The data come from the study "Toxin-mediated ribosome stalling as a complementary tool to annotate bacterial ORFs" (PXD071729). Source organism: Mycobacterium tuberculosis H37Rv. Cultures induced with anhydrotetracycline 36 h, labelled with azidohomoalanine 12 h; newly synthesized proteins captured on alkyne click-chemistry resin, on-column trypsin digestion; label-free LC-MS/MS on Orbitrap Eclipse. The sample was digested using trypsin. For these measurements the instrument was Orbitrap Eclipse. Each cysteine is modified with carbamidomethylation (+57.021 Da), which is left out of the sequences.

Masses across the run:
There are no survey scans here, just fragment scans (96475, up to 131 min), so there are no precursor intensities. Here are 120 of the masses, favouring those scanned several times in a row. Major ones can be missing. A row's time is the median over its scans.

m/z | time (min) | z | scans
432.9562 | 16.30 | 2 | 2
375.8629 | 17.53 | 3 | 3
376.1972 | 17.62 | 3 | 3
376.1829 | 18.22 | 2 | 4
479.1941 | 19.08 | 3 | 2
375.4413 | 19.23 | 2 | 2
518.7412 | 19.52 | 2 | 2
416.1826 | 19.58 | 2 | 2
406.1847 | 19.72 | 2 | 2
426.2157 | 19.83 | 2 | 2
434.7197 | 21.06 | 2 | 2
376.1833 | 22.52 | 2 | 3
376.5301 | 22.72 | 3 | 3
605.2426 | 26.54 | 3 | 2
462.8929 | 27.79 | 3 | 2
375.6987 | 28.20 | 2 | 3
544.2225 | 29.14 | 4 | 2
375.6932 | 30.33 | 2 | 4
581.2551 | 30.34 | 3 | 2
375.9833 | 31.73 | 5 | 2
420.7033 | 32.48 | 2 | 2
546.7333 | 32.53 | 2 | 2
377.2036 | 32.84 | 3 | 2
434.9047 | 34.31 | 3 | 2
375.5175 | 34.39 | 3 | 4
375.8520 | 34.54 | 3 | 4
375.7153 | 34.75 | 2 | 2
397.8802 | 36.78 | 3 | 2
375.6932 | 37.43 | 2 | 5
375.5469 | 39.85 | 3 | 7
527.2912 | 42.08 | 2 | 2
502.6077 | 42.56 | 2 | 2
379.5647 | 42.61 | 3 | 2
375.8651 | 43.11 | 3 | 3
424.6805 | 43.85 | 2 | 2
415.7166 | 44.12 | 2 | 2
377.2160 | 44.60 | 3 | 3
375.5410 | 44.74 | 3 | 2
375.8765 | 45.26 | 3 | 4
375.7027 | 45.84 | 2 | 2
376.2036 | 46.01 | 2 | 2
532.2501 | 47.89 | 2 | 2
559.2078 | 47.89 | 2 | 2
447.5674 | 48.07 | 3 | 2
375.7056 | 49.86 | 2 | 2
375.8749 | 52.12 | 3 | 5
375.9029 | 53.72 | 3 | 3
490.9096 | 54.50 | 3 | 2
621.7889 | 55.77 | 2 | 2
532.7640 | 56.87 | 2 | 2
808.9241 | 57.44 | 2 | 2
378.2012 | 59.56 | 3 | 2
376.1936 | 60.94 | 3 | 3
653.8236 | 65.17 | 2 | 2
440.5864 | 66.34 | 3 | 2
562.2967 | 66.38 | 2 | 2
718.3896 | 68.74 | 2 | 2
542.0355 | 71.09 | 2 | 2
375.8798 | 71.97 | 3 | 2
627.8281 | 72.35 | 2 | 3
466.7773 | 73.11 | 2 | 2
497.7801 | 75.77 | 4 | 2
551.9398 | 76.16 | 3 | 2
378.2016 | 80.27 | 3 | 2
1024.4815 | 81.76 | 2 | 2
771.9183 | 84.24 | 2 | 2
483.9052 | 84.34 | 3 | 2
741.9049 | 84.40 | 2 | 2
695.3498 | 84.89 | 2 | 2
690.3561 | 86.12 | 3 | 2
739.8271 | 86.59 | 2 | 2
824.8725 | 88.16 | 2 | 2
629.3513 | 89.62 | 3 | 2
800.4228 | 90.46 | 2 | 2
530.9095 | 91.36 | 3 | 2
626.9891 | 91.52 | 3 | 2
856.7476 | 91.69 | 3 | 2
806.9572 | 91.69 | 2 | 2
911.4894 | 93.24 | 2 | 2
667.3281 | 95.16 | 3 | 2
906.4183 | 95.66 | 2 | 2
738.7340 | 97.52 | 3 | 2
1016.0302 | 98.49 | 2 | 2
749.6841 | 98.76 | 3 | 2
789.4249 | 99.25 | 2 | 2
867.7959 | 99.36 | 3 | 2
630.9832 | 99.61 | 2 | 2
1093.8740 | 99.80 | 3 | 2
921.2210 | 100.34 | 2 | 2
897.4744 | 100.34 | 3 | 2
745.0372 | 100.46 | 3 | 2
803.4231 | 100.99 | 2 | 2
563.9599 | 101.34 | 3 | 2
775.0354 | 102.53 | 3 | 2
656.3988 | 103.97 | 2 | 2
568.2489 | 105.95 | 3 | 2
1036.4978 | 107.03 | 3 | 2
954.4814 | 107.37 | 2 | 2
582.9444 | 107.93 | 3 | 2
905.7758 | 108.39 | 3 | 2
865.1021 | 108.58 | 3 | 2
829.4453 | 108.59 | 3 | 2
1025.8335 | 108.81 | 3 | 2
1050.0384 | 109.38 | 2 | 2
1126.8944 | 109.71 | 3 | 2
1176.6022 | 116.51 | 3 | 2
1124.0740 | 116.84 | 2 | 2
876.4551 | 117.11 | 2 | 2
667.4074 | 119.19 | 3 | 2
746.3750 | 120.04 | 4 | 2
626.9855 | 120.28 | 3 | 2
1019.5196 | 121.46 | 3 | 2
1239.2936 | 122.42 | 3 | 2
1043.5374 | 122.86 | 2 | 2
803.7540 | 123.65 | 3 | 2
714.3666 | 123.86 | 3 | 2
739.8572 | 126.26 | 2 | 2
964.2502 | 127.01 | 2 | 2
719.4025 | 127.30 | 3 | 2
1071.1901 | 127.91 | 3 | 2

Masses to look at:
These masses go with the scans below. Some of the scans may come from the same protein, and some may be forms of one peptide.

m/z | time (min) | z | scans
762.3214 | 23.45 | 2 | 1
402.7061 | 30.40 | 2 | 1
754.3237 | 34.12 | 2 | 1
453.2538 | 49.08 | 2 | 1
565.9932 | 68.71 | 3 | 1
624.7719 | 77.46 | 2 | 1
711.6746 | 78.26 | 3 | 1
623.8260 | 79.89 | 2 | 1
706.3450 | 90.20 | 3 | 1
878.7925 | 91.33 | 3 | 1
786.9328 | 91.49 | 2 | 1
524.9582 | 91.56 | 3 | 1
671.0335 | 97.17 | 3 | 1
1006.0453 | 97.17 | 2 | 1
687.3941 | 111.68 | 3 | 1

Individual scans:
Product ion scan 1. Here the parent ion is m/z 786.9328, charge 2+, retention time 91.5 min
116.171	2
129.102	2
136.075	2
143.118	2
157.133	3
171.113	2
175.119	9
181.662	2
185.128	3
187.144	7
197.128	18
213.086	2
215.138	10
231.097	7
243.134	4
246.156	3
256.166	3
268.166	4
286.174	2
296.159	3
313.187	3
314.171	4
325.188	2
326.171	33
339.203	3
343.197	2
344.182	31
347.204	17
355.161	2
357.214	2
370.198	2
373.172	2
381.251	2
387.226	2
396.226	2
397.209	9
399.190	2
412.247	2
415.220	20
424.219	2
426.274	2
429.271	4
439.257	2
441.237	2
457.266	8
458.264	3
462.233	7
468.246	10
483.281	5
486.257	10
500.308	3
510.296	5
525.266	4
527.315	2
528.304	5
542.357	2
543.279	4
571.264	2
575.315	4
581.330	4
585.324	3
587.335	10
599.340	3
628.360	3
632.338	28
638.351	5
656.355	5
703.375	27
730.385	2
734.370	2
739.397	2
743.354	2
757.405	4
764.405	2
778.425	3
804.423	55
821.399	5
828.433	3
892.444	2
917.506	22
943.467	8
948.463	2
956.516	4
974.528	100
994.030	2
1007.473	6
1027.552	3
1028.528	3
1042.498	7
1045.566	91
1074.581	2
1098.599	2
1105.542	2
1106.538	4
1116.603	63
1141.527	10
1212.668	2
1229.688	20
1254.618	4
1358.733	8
Labelled peaks: 157.133: int LA-CO | 175.119: y1 | 185.128: int LA | 187.144: a2 | 197.128: b2-H2O | 213.086: int TE-H2O | 215.138: b2 | 231.097: int TE | 243.134: int EL | 246.156: y2 | 256.166: int LAA | 268.166: int LTA-H2O | 286.174: int LTA | 296.159: int ELA-H2O | 313.187: int LAAG | 314.171: int ELA | 326.171: b3-H2O | 343.197: int AGLT | 344.182: b3 | 347.204: y3 | 415.220: int TELA | 429.271: a4 | 439.257: b4-H2O | 457.266: b4 | 462.233: y4 | 500.308: a5 | 510.296: b5-H2O | 528.304: b5 | 575.315: y5 | 581.330: b6-H2O | 599.340: b6 | 632.338: y6 | 638.351: b7-H2O | 703.375: y7 | 730.385: y15++ | 778.425: p-NH3++ | 804.423: y8 | 917.506: y9 | 956.516: y10-H2O | 974.528: y10 | 1027.552: y11-H2O | 1045.566: y11 | 1098.599: y12-H2O | 1116.603: y12 | 1212.668: y13-NH3 | 1229.688: y13 | 1358.733: y14
Peptide: ITELAAGLTAGLDTAR
Estimated confidence: 99%
Probable co-eluting peptide: GISNFHSPSDVIVDASM[Oxidation]PAMIR [z=3] - 171.113: b2 | 587.335: y5 | 734.370: y6 | 821.399: y7 | 892.444: y8 | 1007.473: y9 | 1106.538: y10 | 1141.527: b11 | 1254.618: b12

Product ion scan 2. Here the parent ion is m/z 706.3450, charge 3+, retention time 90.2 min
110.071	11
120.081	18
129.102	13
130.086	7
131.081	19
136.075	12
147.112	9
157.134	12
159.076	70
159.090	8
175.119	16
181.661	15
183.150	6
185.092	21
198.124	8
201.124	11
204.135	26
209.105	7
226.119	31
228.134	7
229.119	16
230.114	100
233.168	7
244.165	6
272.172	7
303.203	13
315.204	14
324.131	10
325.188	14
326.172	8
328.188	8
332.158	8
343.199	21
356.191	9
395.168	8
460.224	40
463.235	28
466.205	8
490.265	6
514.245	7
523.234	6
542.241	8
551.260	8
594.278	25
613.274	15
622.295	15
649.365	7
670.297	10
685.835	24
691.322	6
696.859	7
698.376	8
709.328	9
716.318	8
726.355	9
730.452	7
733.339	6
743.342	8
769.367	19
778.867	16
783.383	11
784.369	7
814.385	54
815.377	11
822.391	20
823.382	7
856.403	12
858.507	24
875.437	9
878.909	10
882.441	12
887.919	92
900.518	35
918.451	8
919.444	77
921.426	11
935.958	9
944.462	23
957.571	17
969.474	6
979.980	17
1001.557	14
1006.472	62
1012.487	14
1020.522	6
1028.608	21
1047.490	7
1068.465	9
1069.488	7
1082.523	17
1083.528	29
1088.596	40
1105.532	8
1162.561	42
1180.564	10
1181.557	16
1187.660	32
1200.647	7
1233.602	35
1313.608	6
Labelled peaks: 110.071: imm(H) | 120.081: imm(F) | 129.102: y1-H2O | 130.086: y1-NH3 | 131.081: a2 | 147.112: y1 | 159.076: b2 | 185.092: int SP | 201.124: int DI-CO | 204.135: y2 | 209.105: int HA | 228.134: int AGV | 229.119: int DI | 230.114: b3 | 303.203: y3 | 315.204: a4 | 324.131: int ADH | 325.188: b4-H2O | 326.172: int PDI | 343.199: b4 | 395.168: int AADH | 460.224: y8++ | 463.235: y4 | 490.265: b5 | 594.278: y5 | 685.835: y13++ | 743.342: y14++ | 778.867: y15++ | 814.385: y16++ | 822.391: y7 | 878.909: y17-H2O++ | 887.919: y17++ | 919.444: y8 | 944.462: y18++ | 979.980: y19++ | 1006.472: y9 | 1012.487: b11 | 1105.532: y10 | 1162.561: y11 | 1233.602: y12
Peptide: TGALFAADHAGVSPDIMCVGK
Estimated confidence: 99%

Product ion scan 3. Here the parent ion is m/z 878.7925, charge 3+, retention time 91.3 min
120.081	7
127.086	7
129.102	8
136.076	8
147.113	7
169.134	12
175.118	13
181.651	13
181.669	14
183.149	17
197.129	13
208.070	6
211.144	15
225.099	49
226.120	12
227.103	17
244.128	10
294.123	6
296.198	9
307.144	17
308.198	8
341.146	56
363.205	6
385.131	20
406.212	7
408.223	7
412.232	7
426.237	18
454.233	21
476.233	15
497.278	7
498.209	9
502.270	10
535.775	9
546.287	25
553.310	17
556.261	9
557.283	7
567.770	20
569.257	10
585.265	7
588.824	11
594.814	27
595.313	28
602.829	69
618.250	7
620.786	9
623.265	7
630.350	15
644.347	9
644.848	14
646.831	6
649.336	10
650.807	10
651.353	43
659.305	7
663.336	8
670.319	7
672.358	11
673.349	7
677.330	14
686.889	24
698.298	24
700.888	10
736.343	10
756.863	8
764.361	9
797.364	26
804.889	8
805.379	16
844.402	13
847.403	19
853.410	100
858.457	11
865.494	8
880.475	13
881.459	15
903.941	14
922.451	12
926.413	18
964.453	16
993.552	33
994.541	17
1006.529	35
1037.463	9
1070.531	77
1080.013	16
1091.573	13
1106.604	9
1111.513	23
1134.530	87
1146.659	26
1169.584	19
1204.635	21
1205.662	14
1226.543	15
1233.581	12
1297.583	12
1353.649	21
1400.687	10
Labelled peaks: no ion series assigned
Peptide: unidentified
Seems to contain ions of: IPLYQIHQPNPVVPDSVIM[Oxidation]PGM[Oxidation]R [z=3] - 175.118: y1 | 211.144: b2 | 623.265: y5 | 736.343: y6 | 865.494: b7 | 922.451: y8 | 993.552: b8 | 1134.530: y10

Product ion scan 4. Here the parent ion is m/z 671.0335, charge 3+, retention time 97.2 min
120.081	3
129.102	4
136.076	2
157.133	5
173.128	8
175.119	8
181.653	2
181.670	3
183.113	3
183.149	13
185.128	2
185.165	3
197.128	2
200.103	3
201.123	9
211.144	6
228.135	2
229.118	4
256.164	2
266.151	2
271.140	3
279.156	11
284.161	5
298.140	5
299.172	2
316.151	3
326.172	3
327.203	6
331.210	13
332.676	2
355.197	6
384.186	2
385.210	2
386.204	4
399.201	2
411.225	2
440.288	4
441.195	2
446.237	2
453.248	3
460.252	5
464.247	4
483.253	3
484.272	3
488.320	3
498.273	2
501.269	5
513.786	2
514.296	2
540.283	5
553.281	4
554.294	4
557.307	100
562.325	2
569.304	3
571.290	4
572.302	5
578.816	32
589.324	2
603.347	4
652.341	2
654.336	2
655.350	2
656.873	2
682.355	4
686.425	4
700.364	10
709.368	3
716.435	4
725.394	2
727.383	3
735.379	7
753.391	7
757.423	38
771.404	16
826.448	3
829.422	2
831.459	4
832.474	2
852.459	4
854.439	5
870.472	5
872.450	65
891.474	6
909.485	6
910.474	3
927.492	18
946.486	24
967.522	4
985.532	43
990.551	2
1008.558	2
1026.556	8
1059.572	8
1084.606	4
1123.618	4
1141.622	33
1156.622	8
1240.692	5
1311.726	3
Labelled peaks: 173.128: a2 | 175.119: y1 | 183.113: b2-H2O | 183.149: int LP-CO | 200.103: int AQ | 201.123: b2 | 211.144: int LP | 228.135: int AVG | 229.118: int LD | 256.164: int VGV | 271.140: int AAQ | 279.156: y5++ | 284.161: b3-H2O | 298.140: int LDS-H2O | 299.172: int QAV | 316.151: int LDS | 327.203: int AVGV | 331.210: y3 | 355.197: b4-H2O | 385.210: int GVLD | 460.252: y4 | 483.253: b6-H2O | 501.269: b6 | 540.283: y5-NH3 | 554.294: b7-H2O | 557.307: y5 | 572.302: b7 | 682.355: b8-H2O | 700.364: b8 | 753.391: b9-H2O | 757.423: y7 | 771.404: b9 | 852.459: b10-H2O | 854.439: y8-H2O | 870.472: b10 | 872.450: y8 | 909.485: b11-H2O | 910.474: b11-NH3 | 927.492: b11 | 967.522: y9-H2O | 985.532: y9 | 1008.558: b12-H2O | 1026.556: b12 | 1084.606: y10 | 1123.618: y11-H2O | 1141.622: y11 | 1240.692: y12 | 1311.726: y13
Peptide: VTTAGAAQAVGVLDSLPEGVR
Estimated confidence: 99%

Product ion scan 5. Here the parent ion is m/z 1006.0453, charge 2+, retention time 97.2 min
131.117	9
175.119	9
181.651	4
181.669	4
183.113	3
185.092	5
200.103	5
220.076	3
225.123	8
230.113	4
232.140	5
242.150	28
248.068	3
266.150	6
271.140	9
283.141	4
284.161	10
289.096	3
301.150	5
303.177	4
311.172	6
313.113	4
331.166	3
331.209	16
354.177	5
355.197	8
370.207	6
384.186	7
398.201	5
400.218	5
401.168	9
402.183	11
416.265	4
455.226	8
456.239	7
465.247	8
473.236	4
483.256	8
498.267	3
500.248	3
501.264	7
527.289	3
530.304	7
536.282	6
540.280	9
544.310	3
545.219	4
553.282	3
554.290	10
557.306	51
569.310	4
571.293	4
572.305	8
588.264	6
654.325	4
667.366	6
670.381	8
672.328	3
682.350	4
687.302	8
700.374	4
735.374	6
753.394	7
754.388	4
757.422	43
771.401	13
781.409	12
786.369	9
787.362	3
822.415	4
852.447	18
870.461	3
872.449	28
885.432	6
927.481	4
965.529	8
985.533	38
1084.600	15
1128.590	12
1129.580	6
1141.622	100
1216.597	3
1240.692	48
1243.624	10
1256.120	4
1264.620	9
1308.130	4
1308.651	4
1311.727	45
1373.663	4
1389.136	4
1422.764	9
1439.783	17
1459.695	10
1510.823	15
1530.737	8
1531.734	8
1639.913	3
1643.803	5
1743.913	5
Same neutral mass as scan 4, at another charge and at about the same time. Recurring here: scan 4's y5, y7, y8, y9, y10, y11, y12 and y13.
Labelled peaks: 175.119: y1 | 183.113: b2-H2O | 200.103: int AQ | 230.113: int TAG | 271.140: int AAQ | 284.161: b3-H2O | 301.150: int TAGA | 331.209: y3 | 355.197: b4-H2O | 370.207: int AQAV | 483.256: b6-H2O | 501.264: b6 | 540.280: y5-NH3 | 544.310: a7 | 554.290: b7-H2O | 557.306: y5 | 572.305: b7 | 670.381: y6 | 682.350: b8-H2O | 753.394: b9-H2O | 757.422: y7 | 771.401: b9 | 870.461: b10 | 872.449: y8 | 927.481: b11 | 985.533: y9 | 1084.600: y10 | 1141.622: y11 | 1240.692: y12 | 1311.727: y13 | 1422.764: y14-NH3 | 1439.783: y14 | 1510.823: y15
Peptide: VTTAGAAQAVGVLDSLPEGVR
Estimated confidence: 99%
Probable co-eluting peptide: LQCSPTSDGSAAVVLASEDYLANHNLAGR [z=3] - 232.140: y2 | 242.150: b2 | 303.177: y3 | 402.183: b3 | 416.265: y4 | 530.304: y5 | 667.366: y6 | 781.409: y7 | 852.447: y8 | 965.529: y9 | 1128.590: y10 | 1243.624: y11 | 1459.695: y13 | 1530.737: y14

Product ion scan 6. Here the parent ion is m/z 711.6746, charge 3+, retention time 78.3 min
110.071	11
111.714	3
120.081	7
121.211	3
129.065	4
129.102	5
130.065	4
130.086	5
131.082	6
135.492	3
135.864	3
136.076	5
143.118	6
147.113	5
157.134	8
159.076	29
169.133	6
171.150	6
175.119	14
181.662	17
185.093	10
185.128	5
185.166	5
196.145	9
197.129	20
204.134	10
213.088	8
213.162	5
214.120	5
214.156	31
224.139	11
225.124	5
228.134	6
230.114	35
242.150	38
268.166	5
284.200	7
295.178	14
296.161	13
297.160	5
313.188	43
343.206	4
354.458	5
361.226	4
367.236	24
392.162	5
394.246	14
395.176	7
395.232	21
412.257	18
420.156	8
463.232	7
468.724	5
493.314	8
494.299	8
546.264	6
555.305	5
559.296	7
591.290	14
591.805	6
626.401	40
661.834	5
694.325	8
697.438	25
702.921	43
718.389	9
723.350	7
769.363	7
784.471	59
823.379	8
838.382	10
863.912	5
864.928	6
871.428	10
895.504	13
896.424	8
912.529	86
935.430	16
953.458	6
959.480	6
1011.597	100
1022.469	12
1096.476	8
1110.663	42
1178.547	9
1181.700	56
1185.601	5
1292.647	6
Against scan 2, this peptide measures about 15.99 Da heavier. The peaks in common include scan 2's b2, b3, y1, y2 and y4. Shifted by that mass: that scan's y7 to 838.382, y8 to 935.430, y9 to 1022.469, y11 to 1178.547.
Labelled peaks: 110.071: imm(H) | 120.081: imm(F) | 129.102: y1-H2O | 130.086: y1-NH3 | 131.082: a2 | 147.113: y1 | 159.076: b2 | 204.134: y2 | 230.114: b3 | 463.232: y4 | 723.350: y6 | 838.382: y7 | 871.428: y8-CH4SO | 935.430: y8 | 1022.469: y9 | 1178.547: y11
Peptide: TGALFAADHAGVSPDIM[Oxidation]CVGK
Estimated confidence: 90%
Probable co-eluting peptide: QLAVVQSAPLIQR [z=2] - 175.119: y1 | 242.150: b2 | 313.188: b3 | 412.257: b4 | 626.401: y5 | 697.438: y6 | 784.471: y7 | 912.529: y8 | 1011.597: y9 | 1110.663: y10 | 1181.700: y11

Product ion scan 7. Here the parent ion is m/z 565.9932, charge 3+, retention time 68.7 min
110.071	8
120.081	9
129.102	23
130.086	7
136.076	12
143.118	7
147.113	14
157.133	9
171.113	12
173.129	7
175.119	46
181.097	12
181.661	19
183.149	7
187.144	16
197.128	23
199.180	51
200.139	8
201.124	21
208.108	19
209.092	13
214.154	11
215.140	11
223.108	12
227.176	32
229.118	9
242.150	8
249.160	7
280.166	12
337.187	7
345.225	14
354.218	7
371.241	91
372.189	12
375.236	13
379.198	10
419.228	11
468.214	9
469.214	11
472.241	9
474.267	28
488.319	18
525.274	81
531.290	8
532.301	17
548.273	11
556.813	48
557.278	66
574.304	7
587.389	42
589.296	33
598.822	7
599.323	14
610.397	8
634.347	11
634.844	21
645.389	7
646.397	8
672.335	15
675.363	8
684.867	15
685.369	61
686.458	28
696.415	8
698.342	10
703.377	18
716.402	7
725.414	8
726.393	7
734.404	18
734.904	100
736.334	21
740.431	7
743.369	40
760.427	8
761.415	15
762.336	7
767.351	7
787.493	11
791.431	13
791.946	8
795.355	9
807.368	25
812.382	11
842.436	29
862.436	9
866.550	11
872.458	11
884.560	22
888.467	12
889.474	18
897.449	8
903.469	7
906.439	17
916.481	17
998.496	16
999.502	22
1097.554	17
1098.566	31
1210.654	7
Labelled peaks: no ion series assigned
Peptide: unassigned

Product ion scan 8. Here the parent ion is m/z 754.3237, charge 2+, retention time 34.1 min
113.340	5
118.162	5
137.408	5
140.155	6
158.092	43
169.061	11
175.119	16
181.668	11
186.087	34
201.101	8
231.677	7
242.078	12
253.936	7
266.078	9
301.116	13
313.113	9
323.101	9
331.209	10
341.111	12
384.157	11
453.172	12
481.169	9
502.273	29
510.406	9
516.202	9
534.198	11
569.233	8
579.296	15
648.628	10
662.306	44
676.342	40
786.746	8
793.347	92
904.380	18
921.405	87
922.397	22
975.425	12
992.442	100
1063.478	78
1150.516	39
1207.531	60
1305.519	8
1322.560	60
Labelled peaks: 158.092: a2 | 169.061: b2-NH3 | 175.119: y1 | 186.087: b2 | 301.116: b3 | 331.209: y3 | 341.111: b4-NH3 | 502.273: y5 | 516.202: b6 | 569.233: b7-H2O | 662.306: y6 | 793.347: y7 | 904.380: y8-NH3 | 921.405: y8 | 975.425: y9-NH3 | 992.442: y9 | 1063.478: y10 | 1150.516: y11 | 1207.531: y12 | 1322.560: y13
Peptide: NADGSAAQMCGNGVR
Estimated confidence: 99%

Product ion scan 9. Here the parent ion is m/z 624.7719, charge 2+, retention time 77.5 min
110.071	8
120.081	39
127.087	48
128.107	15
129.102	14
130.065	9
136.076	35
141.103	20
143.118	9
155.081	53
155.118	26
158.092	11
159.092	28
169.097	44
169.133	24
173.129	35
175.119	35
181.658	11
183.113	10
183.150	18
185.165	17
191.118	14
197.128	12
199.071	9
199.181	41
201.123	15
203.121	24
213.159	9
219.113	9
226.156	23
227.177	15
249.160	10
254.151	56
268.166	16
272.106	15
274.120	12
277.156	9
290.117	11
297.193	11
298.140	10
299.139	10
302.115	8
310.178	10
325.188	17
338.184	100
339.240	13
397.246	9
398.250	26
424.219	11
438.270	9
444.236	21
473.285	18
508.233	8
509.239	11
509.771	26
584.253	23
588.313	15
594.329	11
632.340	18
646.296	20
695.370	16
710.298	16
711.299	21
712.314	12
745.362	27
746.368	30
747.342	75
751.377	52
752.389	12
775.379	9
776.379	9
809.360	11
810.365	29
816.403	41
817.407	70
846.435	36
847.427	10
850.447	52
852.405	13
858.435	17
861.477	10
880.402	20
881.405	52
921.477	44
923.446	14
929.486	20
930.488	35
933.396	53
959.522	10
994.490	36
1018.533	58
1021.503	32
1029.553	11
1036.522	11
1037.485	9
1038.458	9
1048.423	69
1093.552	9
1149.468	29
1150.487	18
Labelled peaks: 136.076: imm(Y) | 158.092: y1-NH3 | 159.092: imm(W) | 173.129: a2 | 175.119: y1 | 183.113: b2-H2O | 201.123: b2 | 298.140: b3-H2O | 338.184: y2 | 584.253: y4 | 933.396: y6 | 1048.423: y7 | 1149.468: y8
Peptide: VTDWYMDYR
Estimated confidence: 99%
Probable co-eluting peptide: GPVIAVSDWM[Oxidation]R [z=2] - 155.081: b2 | 254.151: b3 | 438.270: b5 | 508.233: y3 | 710.298: y5 | 809.360: y6 | 880.402: y7

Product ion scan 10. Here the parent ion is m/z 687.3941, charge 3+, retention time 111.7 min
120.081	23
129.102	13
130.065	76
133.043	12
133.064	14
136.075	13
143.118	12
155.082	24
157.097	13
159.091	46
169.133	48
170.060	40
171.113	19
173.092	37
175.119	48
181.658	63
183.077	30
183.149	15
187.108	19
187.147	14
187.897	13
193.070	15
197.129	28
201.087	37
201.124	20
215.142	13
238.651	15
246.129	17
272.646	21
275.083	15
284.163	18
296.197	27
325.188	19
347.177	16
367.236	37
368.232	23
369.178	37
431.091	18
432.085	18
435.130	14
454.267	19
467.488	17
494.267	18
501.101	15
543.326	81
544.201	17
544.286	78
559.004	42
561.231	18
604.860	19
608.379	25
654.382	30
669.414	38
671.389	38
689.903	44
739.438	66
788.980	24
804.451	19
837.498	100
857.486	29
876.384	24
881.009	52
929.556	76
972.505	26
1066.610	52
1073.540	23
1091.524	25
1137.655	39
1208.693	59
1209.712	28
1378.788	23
Labelled peaks: 159.091: imm(W) | 173.092: a2 | 175.119: y1 | 183.077: b2-H2O | 201.087: b2 | 284.163: int VSP | 296.197: int PVV | 367.236: int PVVA | 369.178: b4-H2O | 654.382: y12++ | 689.903: y13++ | 739.438: y14++ | 788.980: y15++ | 837.498: y16++ | 881.009: y17++ | 929.556: y8 | 1066.610: y9 | 1137.655: y10 | 1208.693: y11 | 1378.788: y13
Peptide: EAVSPVVAVAAHGAWLTLIR
Estimated confidence: 99%

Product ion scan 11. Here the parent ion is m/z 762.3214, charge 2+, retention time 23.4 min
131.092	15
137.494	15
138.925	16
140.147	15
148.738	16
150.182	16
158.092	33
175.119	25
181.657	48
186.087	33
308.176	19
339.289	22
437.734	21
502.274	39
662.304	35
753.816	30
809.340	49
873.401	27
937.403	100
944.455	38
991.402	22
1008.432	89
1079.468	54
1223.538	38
Relative to scan 8, this peptide measures about 16.00 Da heavier. The peaks in common include that scan's b2, y1, y5 and y6. Shifted by that mass: scan 8's y7 to 809.340, y8 to 937.403, y9 to 1008.432, y10 to 1079.468.
Labelled peaks: 158.092: a2 | 175.119: y1 | 186.087: b2 | 502.274: y5 | 662.304: y6 | 809.340: y7 | 873.401: y8-CH4SO | 937.403: y8 | 991.402: y9-NH3 | 1008.432: y9 | 1079.468: y10
Peptide: NADGSAAQM[Oxidation]CGNGVR
Estimated confidence: 99%

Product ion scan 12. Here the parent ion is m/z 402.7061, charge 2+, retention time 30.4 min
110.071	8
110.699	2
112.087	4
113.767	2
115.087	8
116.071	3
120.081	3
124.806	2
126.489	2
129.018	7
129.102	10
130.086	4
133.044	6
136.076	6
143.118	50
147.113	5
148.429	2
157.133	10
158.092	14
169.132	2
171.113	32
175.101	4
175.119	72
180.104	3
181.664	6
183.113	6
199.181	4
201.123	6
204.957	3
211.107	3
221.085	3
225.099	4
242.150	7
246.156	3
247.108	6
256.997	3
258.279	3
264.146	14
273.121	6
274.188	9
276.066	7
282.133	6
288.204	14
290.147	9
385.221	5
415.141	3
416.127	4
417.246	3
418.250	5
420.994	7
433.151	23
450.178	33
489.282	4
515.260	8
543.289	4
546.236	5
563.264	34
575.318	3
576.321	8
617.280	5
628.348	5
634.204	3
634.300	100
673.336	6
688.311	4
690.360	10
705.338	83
Labelled peaks: 112.087: imm(R-NH3) | 133.044: imm(C(cam)) | 143.118: a2 | 158.092: y1-NH3 | 171.113: b2 | 175.119: y1 | 242.150: b3 | 273.121: y2-NH3 | 276.066: int CD | 282.133: y4++ | 290.147: y2 | 433.151: y3-NH3 | 450.178: y3 | 515.260: b5 | 546.236: y4-NH3 | 563.264: y4 | 617.280: y5-NH3 | 634.300: y5 | 688.311: y6-NH3 | 705.338: y6
Peptide: VAALCDR
Estimated confidence: 99%

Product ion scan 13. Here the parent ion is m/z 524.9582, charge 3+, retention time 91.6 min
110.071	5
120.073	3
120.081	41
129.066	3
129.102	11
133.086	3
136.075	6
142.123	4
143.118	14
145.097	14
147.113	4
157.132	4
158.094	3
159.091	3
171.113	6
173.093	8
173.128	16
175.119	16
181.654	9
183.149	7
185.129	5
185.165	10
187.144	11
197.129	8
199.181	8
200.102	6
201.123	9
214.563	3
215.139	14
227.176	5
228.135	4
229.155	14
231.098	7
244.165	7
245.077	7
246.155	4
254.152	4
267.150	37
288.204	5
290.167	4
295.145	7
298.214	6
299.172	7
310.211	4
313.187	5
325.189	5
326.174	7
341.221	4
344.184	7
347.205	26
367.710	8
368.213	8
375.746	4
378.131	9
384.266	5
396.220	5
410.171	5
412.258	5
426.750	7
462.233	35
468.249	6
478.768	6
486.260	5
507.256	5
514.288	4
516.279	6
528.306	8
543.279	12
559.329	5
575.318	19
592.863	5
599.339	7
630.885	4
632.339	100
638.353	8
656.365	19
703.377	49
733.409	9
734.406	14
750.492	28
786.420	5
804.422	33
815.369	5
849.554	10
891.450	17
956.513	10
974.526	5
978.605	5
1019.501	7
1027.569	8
Same neutral mass as scan 1, in a different charge state and at about the same time. Shared peaks include scan 1's y2, y3, y4, y5, y6, y7, y8 and y10.
Labelled peaks: 129.066: int AG | 143.118: int GL-CO | 145.097: int TA-CO | 157.132: int LA-CO | 158.094: y1-NH3 | 171.113: int GL | 173.093: int TA | 175.119: y1 | 185.129: int LA | 187.144: a2 | 197.129: b2-H2O | 200.102: int AAG | 215.139: b2 | 231.098: int TE | 246.155: y2 | 313.187: int LAAG | 326.174: b3-H2O | 344.184: b3 | 347.205: y3 | 462.233: y4 | 478.768: y10-H2O++ | 514.288: y11-H2O++ | 528.306: b5 | 575.318: y5 | 599.339: b6 | 632.339: y6 | 638.353: b7-H2O | 656.365: b7 | 703.377: y7 | 786.420: y8-H2O | 804.422: y8 | 956.513: y10-H2O | 974.526: y10 | 1027.569: y11-H2O
Peptide: ITELAAGLTAGLDTAR
Estimated confidence: 99%

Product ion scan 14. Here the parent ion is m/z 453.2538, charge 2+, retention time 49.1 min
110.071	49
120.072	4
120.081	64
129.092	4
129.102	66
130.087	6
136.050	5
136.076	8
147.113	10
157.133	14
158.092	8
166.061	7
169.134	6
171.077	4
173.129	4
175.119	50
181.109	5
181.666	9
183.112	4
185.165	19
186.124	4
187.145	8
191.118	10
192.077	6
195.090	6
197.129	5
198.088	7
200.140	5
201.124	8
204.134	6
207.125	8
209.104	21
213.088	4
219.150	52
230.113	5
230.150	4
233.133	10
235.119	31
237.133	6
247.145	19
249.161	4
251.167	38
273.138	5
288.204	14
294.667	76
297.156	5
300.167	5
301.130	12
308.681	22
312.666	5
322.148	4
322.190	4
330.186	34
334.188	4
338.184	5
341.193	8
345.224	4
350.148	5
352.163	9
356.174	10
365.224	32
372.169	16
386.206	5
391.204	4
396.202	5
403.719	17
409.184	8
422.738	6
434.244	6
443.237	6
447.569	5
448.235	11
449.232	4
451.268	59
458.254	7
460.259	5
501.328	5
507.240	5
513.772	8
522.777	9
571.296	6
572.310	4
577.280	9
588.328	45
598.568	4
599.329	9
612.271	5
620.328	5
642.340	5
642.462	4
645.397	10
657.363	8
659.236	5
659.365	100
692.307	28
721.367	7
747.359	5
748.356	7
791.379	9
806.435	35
Labelled peaks: 110.071: imm(H) | 120.081: imm(F) | 136.076: imm(Y) | 158.092: y1-NH3 | 175.119: y1 | 181.109: int AH-CO | 209.104: int AH | 219.150: a2 | 247.145: b2 | 273.138: int HY-CO | 288.204: y2 | 294.667: y4++ | 301.130: int HY | 330.186: y5++ | 356.174: int FAH | 372.169: int AHY | 403.719: y6++ | 434.244: y3-NH3 | 451.268: y3 | 571.296: y4-NH3 | 588.328: y4 | 642.340: y5-NH3 | 659.365: y5 | 806.435: y6
Peptide: VFAHYLR
Estimated confidence: 99%

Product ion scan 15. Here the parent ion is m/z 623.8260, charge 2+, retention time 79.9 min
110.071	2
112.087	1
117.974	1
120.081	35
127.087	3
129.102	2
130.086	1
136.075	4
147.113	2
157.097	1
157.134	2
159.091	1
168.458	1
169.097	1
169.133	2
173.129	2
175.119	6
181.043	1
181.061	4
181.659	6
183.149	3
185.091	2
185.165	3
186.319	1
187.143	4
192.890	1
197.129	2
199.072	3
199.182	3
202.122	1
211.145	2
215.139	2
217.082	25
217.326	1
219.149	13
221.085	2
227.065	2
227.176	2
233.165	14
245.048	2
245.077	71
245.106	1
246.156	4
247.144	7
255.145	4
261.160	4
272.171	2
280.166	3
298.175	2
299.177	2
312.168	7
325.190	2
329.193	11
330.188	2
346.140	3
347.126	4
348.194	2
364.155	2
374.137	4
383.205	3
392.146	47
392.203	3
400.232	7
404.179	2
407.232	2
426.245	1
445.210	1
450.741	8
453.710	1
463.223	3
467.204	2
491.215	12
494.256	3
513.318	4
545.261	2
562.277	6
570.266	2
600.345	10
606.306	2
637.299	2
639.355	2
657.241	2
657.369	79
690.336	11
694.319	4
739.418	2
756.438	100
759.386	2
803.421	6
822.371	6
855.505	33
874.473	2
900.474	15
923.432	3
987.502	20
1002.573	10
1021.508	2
Labelled peaks: 112.087: imm(R-NH3) | 120.081: imm(F) | 129.102: int VG-CO | 157.097: int VG | 175.119: y1 | 217.082: a2 | 219.149: int FV-CO | 227.065: b2-H2O | 245.077: b2 | 247.144: int FV | 255.145: y2-NH3 | 272.171: y2 | 312.168: y3-NH3 | 329.193: y3 | 364.155: a3 | 374.137: b3-H2O | 383.205: y4-NH3 | 392.146: b3 | 400.232: y4 | 491.215: b4 | 513.318: y5 | 600.345: y6 | 639.355: y7-H2O | 657.369: y7 | 739.418: y8-NH3 | 756.438: y8 | 855.505: y9 | 1002.573: y10
Peptide: DEFVVGSLAGPR
Estimated confidence: 99%

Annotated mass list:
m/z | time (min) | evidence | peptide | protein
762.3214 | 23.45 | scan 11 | NADGSAAQM[Oxidation]CGNGVR | dapF
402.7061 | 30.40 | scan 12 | VAALCDR | dapF
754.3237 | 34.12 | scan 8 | NADGSAAQMCGNGVR | dapF
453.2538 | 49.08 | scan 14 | VFAHYLR | dapF
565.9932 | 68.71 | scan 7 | unassigned | -
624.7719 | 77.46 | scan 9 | VTDWYMDYR | dapF
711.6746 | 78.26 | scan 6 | TGALFAADHAGVSPDIM[Oxidation]CVGK | bioA
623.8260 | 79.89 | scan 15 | DEFVVGSLAGPR | dapF
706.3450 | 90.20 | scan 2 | TGALFAADHAGVSPDIMCVGK | bioA
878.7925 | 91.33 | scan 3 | unassigned | -
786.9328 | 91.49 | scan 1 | ITELAAGLTAGLDTAR | bioA
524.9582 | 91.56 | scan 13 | ITELAAGLTAGLDTAR | bioA
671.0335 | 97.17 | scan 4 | VTTAGAAQAVGVLDSLPEGVR | dapF
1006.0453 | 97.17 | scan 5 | VTTAGAAQAVGVLDSLPEGVR | dapF
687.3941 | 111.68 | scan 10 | EAVSPVVAVAAHGAWLTLIR | bioA

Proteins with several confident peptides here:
- Scans 1, 2, 6, 10 and 13: 3 peptides of Adenosylmethionine-8-amino-7-oxononanoate aminotransferase (bioA, P9WQ81). These scans cover residues 31-50, 263-283 and 345-360 of its 437 residues.
- Scans 4, 5, 8, 9, 11, 12, 14 and 15: 6 peptides of Diaminopimelate epimerase (dapF, P9WP19). These scans cover residues 30-36, 48-99 and 107-118 of its 289 residues.